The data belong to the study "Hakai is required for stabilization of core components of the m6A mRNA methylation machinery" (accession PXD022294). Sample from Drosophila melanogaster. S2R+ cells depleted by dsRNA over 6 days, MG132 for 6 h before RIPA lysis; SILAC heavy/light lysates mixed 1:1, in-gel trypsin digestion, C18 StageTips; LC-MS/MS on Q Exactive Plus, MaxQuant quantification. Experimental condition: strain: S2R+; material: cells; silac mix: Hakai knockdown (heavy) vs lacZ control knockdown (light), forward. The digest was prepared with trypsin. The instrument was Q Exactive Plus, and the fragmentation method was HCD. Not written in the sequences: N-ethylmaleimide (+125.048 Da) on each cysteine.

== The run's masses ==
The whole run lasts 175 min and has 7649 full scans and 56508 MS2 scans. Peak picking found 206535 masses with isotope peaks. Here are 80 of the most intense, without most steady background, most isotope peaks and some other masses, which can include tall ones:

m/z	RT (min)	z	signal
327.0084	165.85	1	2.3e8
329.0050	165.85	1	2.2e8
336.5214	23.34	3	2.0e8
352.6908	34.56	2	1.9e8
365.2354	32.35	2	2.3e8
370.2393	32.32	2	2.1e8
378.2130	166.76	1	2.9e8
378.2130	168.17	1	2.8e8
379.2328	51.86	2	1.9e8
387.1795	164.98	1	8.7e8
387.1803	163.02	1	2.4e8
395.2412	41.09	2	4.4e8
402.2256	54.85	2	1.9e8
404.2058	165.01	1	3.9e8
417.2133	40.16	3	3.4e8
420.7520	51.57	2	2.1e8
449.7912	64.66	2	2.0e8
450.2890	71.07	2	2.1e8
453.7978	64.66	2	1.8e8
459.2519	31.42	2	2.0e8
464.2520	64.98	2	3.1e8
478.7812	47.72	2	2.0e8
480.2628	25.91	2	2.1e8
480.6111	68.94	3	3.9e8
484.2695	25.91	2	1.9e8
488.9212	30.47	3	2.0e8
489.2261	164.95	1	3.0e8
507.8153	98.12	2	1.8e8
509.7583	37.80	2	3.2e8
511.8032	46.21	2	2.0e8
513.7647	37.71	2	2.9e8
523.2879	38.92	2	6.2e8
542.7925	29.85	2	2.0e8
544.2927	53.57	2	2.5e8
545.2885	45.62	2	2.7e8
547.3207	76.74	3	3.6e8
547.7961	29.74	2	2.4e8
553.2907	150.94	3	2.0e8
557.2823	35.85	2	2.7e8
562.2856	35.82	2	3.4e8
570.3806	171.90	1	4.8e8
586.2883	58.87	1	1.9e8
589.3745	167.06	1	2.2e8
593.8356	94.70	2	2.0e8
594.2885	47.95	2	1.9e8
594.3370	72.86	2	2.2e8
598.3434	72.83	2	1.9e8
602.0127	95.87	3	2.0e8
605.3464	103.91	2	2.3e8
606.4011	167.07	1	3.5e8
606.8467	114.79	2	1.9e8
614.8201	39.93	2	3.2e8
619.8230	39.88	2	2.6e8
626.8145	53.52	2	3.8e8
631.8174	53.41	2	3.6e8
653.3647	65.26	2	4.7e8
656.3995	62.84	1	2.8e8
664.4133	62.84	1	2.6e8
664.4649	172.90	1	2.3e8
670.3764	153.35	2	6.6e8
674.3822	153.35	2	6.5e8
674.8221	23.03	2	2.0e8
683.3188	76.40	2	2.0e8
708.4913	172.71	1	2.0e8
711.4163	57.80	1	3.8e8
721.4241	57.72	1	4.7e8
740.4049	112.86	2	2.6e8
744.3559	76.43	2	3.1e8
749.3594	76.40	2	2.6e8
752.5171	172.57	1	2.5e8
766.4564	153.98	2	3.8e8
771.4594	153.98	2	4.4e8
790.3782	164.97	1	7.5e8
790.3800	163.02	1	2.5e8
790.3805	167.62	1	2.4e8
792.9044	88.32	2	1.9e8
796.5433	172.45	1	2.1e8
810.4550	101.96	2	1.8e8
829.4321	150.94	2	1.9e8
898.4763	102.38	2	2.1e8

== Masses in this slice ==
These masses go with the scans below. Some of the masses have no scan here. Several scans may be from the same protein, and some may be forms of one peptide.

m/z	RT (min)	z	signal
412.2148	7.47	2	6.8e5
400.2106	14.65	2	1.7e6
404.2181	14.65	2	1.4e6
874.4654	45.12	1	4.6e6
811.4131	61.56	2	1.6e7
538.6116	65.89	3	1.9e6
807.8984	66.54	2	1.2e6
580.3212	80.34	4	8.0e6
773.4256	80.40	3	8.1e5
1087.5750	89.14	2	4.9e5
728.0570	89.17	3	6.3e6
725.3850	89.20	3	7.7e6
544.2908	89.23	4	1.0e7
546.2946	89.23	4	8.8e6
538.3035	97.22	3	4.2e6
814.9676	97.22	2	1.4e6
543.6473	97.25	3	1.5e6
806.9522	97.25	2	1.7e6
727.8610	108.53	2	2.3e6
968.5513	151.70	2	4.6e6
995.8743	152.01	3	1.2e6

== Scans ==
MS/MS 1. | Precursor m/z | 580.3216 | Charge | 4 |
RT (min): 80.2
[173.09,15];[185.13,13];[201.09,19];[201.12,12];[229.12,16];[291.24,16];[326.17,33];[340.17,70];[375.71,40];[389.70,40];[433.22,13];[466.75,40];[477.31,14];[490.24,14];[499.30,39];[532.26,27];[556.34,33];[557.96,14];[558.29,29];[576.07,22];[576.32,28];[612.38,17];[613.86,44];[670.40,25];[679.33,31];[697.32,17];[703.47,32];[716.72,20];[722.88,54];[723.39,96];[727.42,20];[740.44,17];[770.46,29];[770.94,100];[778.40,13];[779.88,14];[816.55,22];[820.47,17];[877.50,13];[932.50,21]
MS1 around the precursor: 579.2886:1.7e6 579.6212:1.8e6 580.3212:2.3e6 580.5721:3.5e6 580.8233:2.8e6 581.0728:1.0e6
Annotated peaks:
y2	291.24
y6	703.47
y7	816.55
y8++	477.31
y10++	556.34
y11++	613.86
y12++	670.40
y13++	727.42
y14++	770.94
y15++	820.47
y19+++	716.72
b5	532.26
b6	679.33
b6++	340.17
b7	778.40
b7++	389.70
b8++	433.22
b9++	490.24
precursor-NH3++++	576.07
int AE-CO	173.09
int LA	185.13
int AE	201.09
int ID-CO	201.12
int ID	229.12
precursor-NH3++++ isotope	576.32
Matches: {"GLHSHFVSNIDGTHLAEVLK[+8.0142]K[+8.0142]": "secure, 99%"}
From: Glucose-6-phosphate isomerase (Pgi, P52029)

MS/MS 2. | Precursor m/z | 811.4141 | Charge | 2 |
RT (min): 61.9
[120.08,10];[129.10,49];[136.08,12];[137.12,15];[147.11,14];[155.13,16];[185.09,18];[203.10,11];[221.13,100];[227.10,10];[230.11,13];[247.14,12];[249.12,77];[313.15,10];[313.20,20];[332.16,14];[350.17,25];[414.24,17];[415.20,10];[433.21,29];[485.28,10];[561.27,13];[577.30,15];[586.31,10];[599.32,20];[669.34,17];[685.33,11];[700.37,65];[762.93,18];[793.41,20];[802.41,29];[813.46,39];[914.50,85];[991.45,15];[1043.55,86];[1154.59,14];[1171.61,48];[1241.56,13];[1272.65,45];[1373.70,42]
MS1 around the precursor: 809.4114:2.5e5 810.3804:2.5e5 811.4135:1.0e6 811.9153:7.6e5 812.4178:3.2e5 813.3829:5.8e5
Annotated peaks:
y1	155.13
y3	313.20
y4	414.24
y5	485.28
y6	599.32
y7	700.37
y8	813.46
y9	914.50
y10	1043.55
y11	1171.61
y11++	586.31
y12	1272.65
y13	1373.70
b2	249.12
b3	350.17
y1-H2O	137.12
y11-NH3	1154.59
y11-H2O++	577.30
b3-H2O	332.16
b4-H2O	433.21
b5-H2O	561.27
a2	221.13
precursor-H2O++	802.41
int TT-H2O	185.09
int TT	203.10
int TQ	230.11
imm(F)	120.08
Matches: {"TFTTQETITNATSAK[+8.0142]": "secure, 99%"}
From: Glucose-6-phosphate isomerase (Pgi, P52029)

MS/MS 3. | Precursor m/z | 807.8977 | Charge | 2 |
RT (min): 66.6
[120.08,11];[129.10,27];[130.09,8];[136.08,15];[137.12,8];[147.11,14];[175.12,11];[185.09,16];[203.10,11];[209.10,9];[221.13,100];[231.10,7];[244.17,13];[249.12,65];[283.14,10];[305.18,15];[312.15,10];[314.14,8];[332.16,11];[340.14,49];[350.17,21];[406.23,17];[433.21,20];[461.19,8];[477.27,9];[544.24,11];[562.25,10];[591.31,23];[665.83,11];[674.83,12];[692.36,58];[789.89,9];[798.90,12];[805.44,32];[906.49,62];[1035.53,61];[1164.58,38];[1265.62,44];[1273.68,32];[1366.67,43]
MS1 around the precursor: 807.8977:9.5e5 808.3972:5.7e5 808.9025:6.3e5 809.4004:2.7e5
Relative to scan 2, the neutral mass is about 7.03 Da lighter. Shared peaks include scan 2's b2 and b3. Shifted by that mass: that scan's y11 to 1164.58, y12 to 1265.62, y13 to 1366.67.
Annotated peaks:
y1	147.11
y3	305.18
y4	406.23
y5	477.27
y6	591.31
y7	692.36
y8	805.44
y9	906.49
y10	1035.53
y11	1164.58
y12	1265.62
y13	1366.67
b2	249.12
b3	350.17
y1-H2O	129.10
y1-NH3	130.09
y13-H2O++	674.83
b3-H2O	332.16
b4-H2O	433.21
b5-H2O	562.25
a2	221.13
precursor-H2O++	798.90
int TT-H2O	185.09
int TT	203.10
int TQ[+0.9840]	231.10
int TTQ[+0.9840]E	461.19
imm(F)	120.08
Matches: {"TFTTQ[+0.9840]ETITNATSAK": "secure, 99%"}
From: Glucose-6-phosphate isomerase (Pgi, P52029)

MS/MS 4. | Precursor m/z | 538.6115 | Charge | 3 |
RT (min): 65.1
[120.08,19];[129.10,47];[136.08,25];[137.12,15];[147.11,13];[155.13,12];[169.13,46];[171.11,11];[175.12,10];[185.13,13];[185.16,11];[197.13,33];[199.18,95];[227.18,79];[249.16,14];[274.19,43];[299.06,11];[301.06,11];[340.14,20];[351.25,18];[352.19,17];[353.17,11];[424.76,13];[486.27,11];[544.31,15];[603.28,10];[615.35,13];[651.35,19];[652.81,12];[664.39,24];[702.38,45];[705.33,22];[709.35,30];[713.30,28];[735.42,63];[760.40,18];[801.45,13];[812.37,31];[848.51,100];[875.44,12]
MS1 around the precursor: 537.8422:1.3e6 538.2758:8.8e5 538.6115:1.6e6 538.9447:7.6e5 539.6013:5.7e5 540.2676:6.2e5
Annotated peaks:
y1	175.12
y2	274.19
y4	486.27
y10++	603.28
y11++	652.81
y12++	709.35
b2	197.13
a2	169.13
Matches: {"PVLVDDKDVM[+15.9949]PDVR": "favoured, 80%"}
From: Glucose-6-phosphate isomerase (Pgi, P52029), if the peptide is right

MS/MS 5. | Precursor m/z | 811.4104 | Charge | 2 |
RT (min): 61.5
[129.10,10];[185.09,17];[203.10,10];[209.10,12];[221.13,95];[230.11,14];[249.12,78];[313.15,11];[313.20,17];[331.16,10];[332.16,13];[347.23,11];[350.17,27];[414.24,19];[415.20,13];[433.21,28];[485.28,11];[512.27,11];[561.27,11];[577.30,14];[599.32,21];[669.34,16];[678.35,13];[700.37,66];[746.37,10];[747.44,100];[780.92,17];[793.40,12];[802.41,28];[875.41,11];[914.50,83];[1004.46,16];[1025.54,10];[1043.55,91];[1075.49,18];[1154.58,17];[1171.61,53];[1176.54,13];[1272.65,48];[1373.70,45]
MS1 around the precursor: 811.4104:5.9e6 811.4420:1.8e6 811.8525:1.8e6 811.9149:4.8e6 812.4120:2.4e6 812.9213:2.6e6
The same precursor as scan 2 and at about the same time. The peaks in common include that scan's y5, y6, y7, y9, y10, y11, y12 and y13.
Annotated peaks:
y3	313.20
y4	414.24
y5	485.28
y6	599.32
y7	700.37
y9	914.50
y10	1043.55
y11	1171.61
y12	1272.65
y13	1373.70
b2	249.12
b3	350.17
y10-H2O	1025.54
y11-NH3	1154.58
y11-H2O++	577.30
y13-H2O++	678.35
b3-H2O	332.16
b4-H2O	433.21
b5-H2O	561.27
a2	221.13
precursor-H2O++	802.41
int TT-H2O	185.09
int TT	203.10
int TQ	230.11
int TTQ-H2O	313.15
int TTQ	331.16
Matches: {"TFTTQETITNATSAK[+8.0142]": "secure, 99%"}
From: Glucose-6-phosphate isomerase (Pgi, P52029)

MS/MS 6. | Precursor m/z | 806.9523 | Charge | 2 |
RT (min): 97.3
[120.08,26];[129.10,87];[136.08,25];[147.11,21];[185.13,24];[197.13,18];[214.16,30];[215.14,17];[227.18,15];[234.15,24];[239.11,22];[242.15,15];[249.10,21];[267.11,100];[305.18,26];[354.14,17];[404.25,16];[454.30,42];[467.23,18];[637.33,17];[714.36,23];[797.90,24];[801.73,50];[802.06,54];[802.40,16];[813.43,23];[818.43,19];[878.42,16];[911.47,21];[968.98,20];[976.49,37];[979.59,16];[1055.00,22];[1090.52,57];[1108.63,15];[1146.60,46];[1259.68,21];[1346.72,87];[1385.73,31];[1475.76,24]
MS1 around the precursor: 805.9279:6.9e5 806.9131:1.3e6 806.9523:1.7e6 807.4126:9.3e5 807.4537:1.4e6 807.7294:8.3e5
Annotated peaks:
y1	147.11
y2	234.15
y3	305.18
y4	404.25
y9	979.59
y10	1108.63
y12	1385.73
y1-H2O	129.10
imm(F)	120.08
imm(Y)	136.08
Matches: {"KVNYETTLFIVASK": "secure, 99%"}
From: Glucose-6-phosphate isomerase (Pgi, P52029)

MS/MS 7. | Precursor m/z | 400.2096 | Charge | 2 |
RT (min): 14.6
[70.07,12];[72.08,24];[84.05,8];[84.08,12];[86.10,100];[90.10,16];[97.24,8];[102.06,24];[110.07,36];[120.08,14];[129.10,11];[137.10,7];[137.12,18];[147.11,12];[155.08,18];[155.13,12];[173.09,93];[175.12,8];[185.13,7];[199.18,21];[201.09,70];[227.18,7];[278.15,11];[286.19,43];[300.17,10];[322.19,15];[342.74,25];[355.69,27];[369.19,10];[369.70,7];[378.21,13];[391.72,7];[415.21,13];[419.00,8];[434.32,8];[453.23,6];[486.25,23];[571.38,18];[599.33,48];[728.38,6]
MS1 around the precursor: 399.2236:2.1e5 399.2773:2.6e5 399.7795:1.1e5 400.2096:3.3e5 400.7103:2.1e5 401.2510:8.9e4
Annotated peaks:
y1	147.11
y2	278.15
y3	415.21
y4	486.25
y5	599.33
y5++	300.17
y6	728.38
b2	201.09
y1-H2O	129.10
y6-H2O++	355.69
a2	173.09
int LA	185.13
int LAH	322.19
int LAHM	453.23
imm(E-H2O)	84.05
imm(K-NH3)	84.08
imm(L/I)	86.10
imm(E)	102.06
imm(H)	110.07
Matches: {"AELAHMK": "secure, 99%"}
From: Glucose-6-phosphate isomerase (Pgi, P52029)

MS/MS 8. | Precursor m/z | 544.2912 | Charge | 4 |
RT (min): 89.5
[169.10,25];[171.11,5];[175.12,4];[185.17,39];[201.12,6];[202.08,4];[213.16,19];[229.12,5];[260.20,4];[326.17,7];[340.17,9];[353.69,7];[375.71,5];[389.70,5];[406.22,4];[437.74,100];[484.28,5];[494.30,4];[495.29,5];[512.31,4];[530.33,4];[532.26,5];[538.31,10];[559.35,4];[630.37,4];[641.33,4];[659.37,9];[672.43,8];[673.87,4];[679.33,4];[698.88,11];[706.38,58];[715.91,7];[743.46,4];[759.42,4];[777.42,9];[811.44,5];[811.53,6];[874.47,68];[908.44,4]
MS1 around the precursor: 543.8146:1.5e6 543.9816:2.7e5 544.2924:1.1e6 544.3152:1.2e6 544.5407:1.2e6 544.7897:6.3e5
Relative to scan 1, this peptide measures about 144.12 Da lighter. Recurring here: scan 1's b5, b6, b6++ and b7++. Shifted by that mass, divided by the ion's charge: scan 1's y6 to 559.35 (y5 here), y7 to 672.43 (y6 here), y10++ to 484.28 (y9++ here), y14++ to 698.88 (y13++ here).
Annotated peaks:
y2	260.20
y5	559.35
y6	672.43
y9++	484.28
y13++	698.88
y19+++	706.38
b2	171.11
b5	532.26
b6	679.33
b6++	340.17
b7++	389.70
b17++	908.44
Matches: {"GLHSHFVSNIDGTHLAEVLK": "secure, 99%"}
From: Glucose-6-phosphate isomerase (Pgi, P52029)

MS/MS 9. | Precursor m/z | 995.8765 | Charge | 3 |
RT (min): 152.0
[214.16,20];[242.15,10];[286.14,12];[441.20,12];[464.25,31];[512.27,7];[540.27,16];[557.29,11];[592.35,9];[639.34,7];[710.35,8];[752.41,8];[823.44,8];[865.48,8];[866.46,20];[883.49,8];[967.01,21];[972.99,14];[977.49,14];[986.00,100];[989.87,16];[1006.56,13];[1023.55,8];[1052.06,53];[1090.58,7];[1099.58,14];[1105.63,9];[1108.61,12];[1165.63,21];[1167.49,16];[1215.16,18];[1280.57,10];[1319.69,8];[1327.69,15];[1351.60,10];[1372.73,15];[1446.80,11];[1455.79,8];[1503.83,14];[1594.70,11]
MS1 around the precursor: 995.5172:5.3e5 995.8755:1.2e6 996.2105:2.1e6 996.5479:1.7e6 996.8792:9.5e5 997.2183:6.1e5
Annotated peaks:
y4	464.25
y5	592.35
y9	1006.56
y10	1105.63
y13	1446.80
y14	1503.83
y14++	752.41
y16++	866.46
y19++	967.01
y20++	1023.55
y21++	1052.06
y22++	1108.61
y23++	1165.63
y24++	1215.16
y27++	1372.73
b2	242.15
b5	557.29
b8	883.49
b4-NH3	441.20
b5-NH3	540.27
b6-NH3	639.34
b8-H2O	865.48
a2	214.16
precursor-H2O+++	989.87
int DLG	286.14
Matches: {"QITDVVNIGIGGSDLGPLMVTEALKPYGK": "secure, 99%"}
From: Glucose-6-phosphate isomerase (Pgi, P52029)

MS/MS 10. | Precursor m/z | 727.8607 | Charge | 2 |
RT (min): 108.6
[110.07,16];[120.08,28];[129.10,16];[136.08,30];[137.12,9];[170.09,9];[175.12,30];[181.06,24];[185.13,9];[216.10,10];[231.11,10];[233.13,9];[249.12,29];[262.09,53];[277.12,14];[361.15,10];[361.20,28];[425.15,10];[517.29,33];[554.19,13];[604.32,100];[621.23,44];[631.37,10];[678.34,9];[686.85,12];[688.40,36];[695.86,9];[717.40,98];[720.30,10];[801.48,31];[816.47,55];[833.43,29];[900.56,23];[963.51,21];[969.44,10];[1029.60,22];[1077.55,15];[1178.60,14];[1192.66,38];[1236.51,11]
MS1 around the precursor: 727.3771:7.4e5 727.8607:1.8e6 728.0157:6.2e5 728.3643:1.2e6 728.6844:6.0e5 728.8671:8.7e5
Annotated peaks:
y1	175.12
y2	361.20
y4	517.29
y5	604.32
y6	717.40
y7	816.47
y8	963.51
y9	1077.55
y10	1178.60
b2	277.12
b5-H2O	621.23
b6-H2O	720.30
a2	249.12
precursor-CH4SO++	695.86
int TN	216.10
int NM[+15.9949]V	361.15
imm(F)	120.08
Matches: {"EFTNM[+15.9949]VISGVWR": "secure, 99%"}
From: Glucose-6-phosphate isomerase (Pgi, P52029)
Likely interfering peptide: NM[+15.9949]YEVIGLTLER/2 at m/z 727.37, with b2 262.09, b3 425.15, b4 554.19, y6 688.40, y7 801.48, y8 900.56, y9 1029.60, y10 1192.66

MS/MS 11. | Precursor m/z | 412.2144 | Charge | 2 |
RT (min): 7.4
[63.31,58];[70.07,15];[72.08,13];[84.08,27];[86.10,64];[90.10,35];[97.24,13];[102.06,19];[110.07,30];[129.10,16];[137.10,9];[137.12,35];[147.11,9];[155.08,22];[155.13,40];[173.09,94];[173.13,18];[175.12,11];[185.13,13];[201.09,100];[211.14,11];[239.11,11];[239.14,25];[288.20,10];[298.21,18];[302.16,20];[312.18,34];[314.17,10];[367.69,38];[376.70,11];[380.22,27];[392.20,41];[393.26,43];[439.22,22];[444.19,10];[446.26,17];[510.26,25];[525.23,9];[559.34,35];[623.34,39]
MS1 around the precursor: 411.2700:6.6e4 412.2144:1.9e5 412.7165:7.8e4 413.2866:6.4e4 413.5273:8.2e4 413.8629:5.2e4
Against scan 7, this peptide measures about 24.01 Da heavier. Recurring here: that scan's b2. Shifted by that mass, divided by the ion's charge: scan 7's y2 to 302.16, y3 to 439.22, y4 to 510.26, y5 to 623.34, y5++ to 312.18.
Annotated peaks:
y1	155.13
y2	302.16
y3	439.22
y4	510.26
y5	623.34
y5++	312.18
y6++	376.70
b2	201.09
b3	314.17
y1-H2O	137.12
y4-CH4SO	446.26
y5-CH4SO	559.34
y6-H2O++	367.69
a2	173.09
precursor-CH4SO++	380.22
int LA	185.13
imm(L/I)	86.10
imm(E)	102.06
imm(H)	110.07
Matches: {"AELAHM[+15.9949]K[+8.0142]": "secure, 99%"}
From: Glucose-6-phosphate isomerase (Pgi, P52029)

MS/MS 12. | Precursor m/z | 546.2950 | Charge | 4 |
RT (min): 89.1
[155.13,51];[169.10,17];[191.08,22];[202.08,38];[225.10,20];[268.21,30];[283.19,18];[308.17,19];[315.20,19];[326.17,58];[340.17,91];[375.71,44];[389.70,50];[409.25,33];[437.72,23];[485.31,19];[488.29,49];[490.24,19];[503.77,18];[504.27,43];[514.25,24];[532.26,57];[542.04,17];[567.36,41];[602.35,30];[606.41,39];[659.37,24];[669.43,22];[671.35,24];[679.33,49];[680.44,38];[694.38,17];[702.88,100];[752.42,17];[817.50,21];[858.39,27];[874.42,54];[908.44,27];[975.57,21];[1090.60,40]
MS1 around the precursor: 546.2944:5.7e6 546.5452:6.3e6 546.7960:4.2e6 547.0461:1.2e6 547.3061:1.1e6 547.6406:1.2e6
Relative to scan 8, the neutral mass is about 8.02 Da heavier. Recurring here: scan 8's b5, b6, b6++, b7++ and b17++. Moved by the same mass, divided by the ion's charge: that scan's y2 to 268.21, y5 to 567.36, y6 to 680.44, y9++ to 488.29, y13++ to 702.88.
Annotated peaks:
y1	155.13
y2	268.21
y5	567.36
y6	680.44
y7	817.50
y7++	409.25
y9	975.57
y9++	488.29
y10	1090.60
y11++	602.35
y12++	659.37
y13++	702.88
y14++	752.42
y18+++	671.35
y18++++	503.77
b3	308.17
b5	532.26
b6	679.33
b6++	340.17
b7++	389.70
b9++	490.24
b17++	908.44
y13-NH3++	694.38
b5-H2O	514.25
a5	504.27
precursor-NH3++++	542.04
int SN	202.08
int HS	225.10
Matches: {"GLHSHFVSNIDGTHLAEVLK[+8.0142]": "secure, 99%"}
From: Glucose-6-phosphate isomerase (Pgi, P52029)

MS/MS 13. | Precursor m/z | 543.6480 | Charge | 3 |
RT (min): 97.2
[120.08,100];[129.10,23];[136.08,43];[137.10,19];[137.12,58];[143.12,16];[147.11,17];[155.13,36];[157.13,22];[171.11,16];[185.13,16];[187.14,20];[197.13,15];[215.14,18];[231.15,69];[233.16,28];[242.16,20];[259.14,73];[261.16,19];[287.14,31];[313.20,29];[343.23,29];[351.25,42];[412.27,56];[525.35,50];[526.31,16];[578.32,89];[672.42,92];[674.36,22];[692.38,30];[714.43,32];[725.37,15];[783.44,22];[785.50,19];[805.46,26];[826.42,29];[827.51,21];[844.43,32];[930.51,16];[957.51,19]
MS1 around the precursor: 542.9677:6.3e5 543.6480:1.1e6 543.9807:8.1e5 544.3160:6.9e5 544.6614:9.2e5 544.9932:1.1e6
Annotated peaks:
y1	155.13
y2	242.16
y3	313.20
y4	412.27
y5	525.35
y6	672.42
y7	785.50
b7	844.43
b8	957.51
y1-H2O	137.12
b6-H2O	725.37
b7-H2O	826.42
int VA-CO	143.12
int VA	171.11
int TL-CO	187.14
int TL-H2O	197.13
int TL	215.14
int LF-CO	233.16
int LF	261.16
imm(F)	120.08
imm(Y)	136.08
Matches: {"K[+8.0142]VNYETTLFIVASK[+8.0142]": "secure, 99%"}
From: Glucose-6-phosphate isomerase (Pgi, P52029)

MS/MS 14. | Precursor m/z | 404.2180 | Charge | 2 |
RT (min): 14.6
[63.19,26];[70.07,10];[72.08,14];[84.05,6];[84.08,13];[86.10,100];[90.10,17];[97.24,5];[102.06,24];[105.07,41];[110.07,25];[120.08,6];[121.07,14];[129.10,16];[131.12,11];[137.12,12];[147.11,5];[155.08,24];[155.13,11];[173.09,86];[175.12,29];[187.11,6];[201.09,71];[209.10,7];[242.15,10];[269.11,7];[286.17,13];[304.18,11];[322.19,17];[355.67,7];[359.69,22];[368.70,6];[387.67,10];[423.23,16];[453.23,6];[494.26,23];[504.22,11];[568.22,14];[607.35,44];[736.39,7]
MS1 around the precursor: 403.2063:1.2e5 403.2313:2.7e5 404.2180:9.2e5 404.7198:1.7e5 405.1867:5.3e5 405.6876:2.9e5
Compared with scan 7, the neutral mass is about 8.02 Da heavier. The peaks in common include that scan's b2. Moved by the same mass: that scan's y1 to 155.13, y2 to 286.17, y3 to 423.23, y4 to 494.26, y5 to 607.35.
Annotated peaks:
y1	155.13
y2	286.17
y3	423.23
y4	494.26
y5	607.35
y5++	304.18
y6	736.39
y6++	368.70
b2	201.09
y1-H2O	137.12
y6-H2O++	359.69
a2	173.09
int AH	209.10
int HM	269.11
int LAH	322.19
int LAHM	453.23
imm(E-H2O)	84.05
imm(L/I)	86.10
imm(E)	102.06
imm(H)	110.07
Matches: {"AELAHMK[+8.0142]": "secure, 99%"}
From: Glucose-6-phosphate isomerase (Pgi, P52029)

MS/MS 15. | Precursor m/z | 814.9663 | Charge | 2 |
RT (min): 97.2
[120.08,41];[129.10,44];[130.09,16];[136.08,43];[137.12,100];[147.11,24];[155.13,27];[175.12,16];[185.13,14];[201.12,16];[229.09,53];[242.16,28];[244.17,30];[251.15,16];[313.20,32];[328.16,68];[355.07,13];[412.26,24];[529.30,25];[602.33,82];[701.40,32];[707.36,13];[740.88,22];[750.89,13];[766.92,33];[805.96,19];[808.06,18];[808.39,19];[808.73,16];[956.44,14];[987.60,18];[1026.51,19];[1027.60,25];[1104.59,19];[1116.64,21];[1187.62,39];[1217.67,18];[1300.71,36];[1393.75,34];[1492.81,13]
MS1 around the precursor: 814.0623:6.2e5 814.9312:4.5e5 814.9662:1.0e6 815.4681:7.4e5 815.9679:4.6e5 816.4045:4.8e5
Same neutral mass as scan 13, in a different charge state and at about the same time. The peaks in common include scan 13's y1, y2, y3 and y4.
Annotated peaks:
y1	155.13
y2	242.16
y3	313.20
y4	412.26
y9	987.60
y10	1116.64
y12	1393.75
y13	1492.81
b9	1104.59
b10	1217.67
y1-H2O	137.12
precursor-H2O++	805.96
imm(F)	120.08
imm(Y)	136.08
Matches: {"K[+8.0142]VNYETTLFIVASK[+8.0142]": "secure, 99%"}
From: Glucose-6-phosphate isomerase (Pgi, P52029)

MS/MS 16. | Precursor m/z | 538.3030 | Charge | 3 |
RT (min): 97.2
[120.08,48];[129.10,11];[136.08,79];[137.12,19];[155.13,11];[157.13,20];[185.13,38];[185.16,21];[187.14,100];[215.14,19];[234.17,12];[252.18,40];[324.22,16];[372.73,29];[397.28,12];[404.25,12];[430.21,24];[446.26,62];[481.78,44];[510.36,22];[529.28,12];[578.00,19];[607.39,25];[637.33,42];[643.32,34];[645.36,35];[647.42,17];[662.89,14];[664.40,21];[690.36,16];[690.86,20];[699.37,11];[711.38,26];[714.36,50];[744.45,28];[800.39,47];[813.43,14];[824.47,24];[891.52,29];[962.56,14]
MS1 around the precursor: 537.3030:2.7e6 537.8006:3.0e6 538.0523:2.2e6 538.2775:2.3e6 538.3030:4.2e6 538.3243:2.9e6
Annotated peaks:
y4	404.25
y6	664.40
y1-H2O	129.10
y9-NH3	962.56
y9-NH3++	481.78
imm(F)	120.08
imm(Y)	136.08
Matches: {"KVNYETTLFIVASK": "uncertain, 60%"}
From: Glucose-6-phosphate isomerase (Pgi, P52029), if the peptide is right

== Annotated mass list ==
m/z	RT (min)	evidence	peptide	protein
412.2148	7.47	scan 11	AELAHM[+15.9949]K[+8.0142]	Pgi
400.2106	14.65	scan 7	AELAHMK	Pgi
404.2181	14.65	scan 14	AELAHMK[+8.0142]	Pgi
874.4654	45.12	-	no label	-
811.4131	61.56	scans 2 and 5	TFTTQETITNATSAK[+8.0142]	Pgi
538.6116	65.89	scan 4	PVLVDDKDVM[+15.9949]PDVR (uncertain)	Pgi, if the peptide is right
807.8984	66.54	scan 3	TFTTQ[+0.9840]ETITNATSAK	Pgi
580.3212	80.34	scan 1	GLHSHFVSNIDGTHLAEVLK[+8.0142]K[+8.0142]	Pgi
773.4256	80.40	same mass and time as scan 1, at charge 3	GLHSHFVSNIDGTHLAEVLK[+8.0142]K[+8.0142]	Pgi
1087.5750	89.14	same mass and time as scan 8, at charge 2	GLHSHFVSNIDGTHLAEVLK	Pgi
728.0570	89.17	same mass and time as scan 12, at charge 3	GLHSHFVSNIDGTHLAEVLK[+8.0142]	Pgi
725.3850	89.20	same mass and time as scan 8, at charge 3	GLHSHFVSNIDGTHLAEVLK	Pgi
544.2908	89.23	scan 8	GLHSHFVSNIDGTHLAEVLK	Pgi
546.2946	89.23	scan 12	GLHSHFVSNIDGTHLAEVLK[+8.0142]	Pgi
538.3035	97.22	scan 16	KVNYETTLFIVASK (uncertain)	Pgi, if the peptide is right
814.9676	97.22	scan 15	K[+8.0142]VNYETTLFIVASK[+8.0142]	Pgi
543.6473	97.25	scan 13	K[+8.0142]VNYETTLFIVASK[+8.0142]	Pgi
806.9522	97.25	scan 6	KVNYETTLFIVASK	Pgi
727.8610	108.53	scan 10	EFTNM[+15.9949]VISGVWR	Pgi
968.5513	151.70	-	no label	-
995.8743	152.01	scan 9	QITDVVNIGIGGSDLGPLMVTEALKPYGK	Pgi

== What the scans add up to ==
- Scans 1, 2, 3, 5, 6, 7, 8, 9, 10, 11, 12, 13, 14 and 15: 7 peptides of Glucose-6-phosphate isomerase (Pgi, P52029). These scans cover residues 129-147 and 153-230 of its 558 residues. Scans 4 and 16 may belong here too.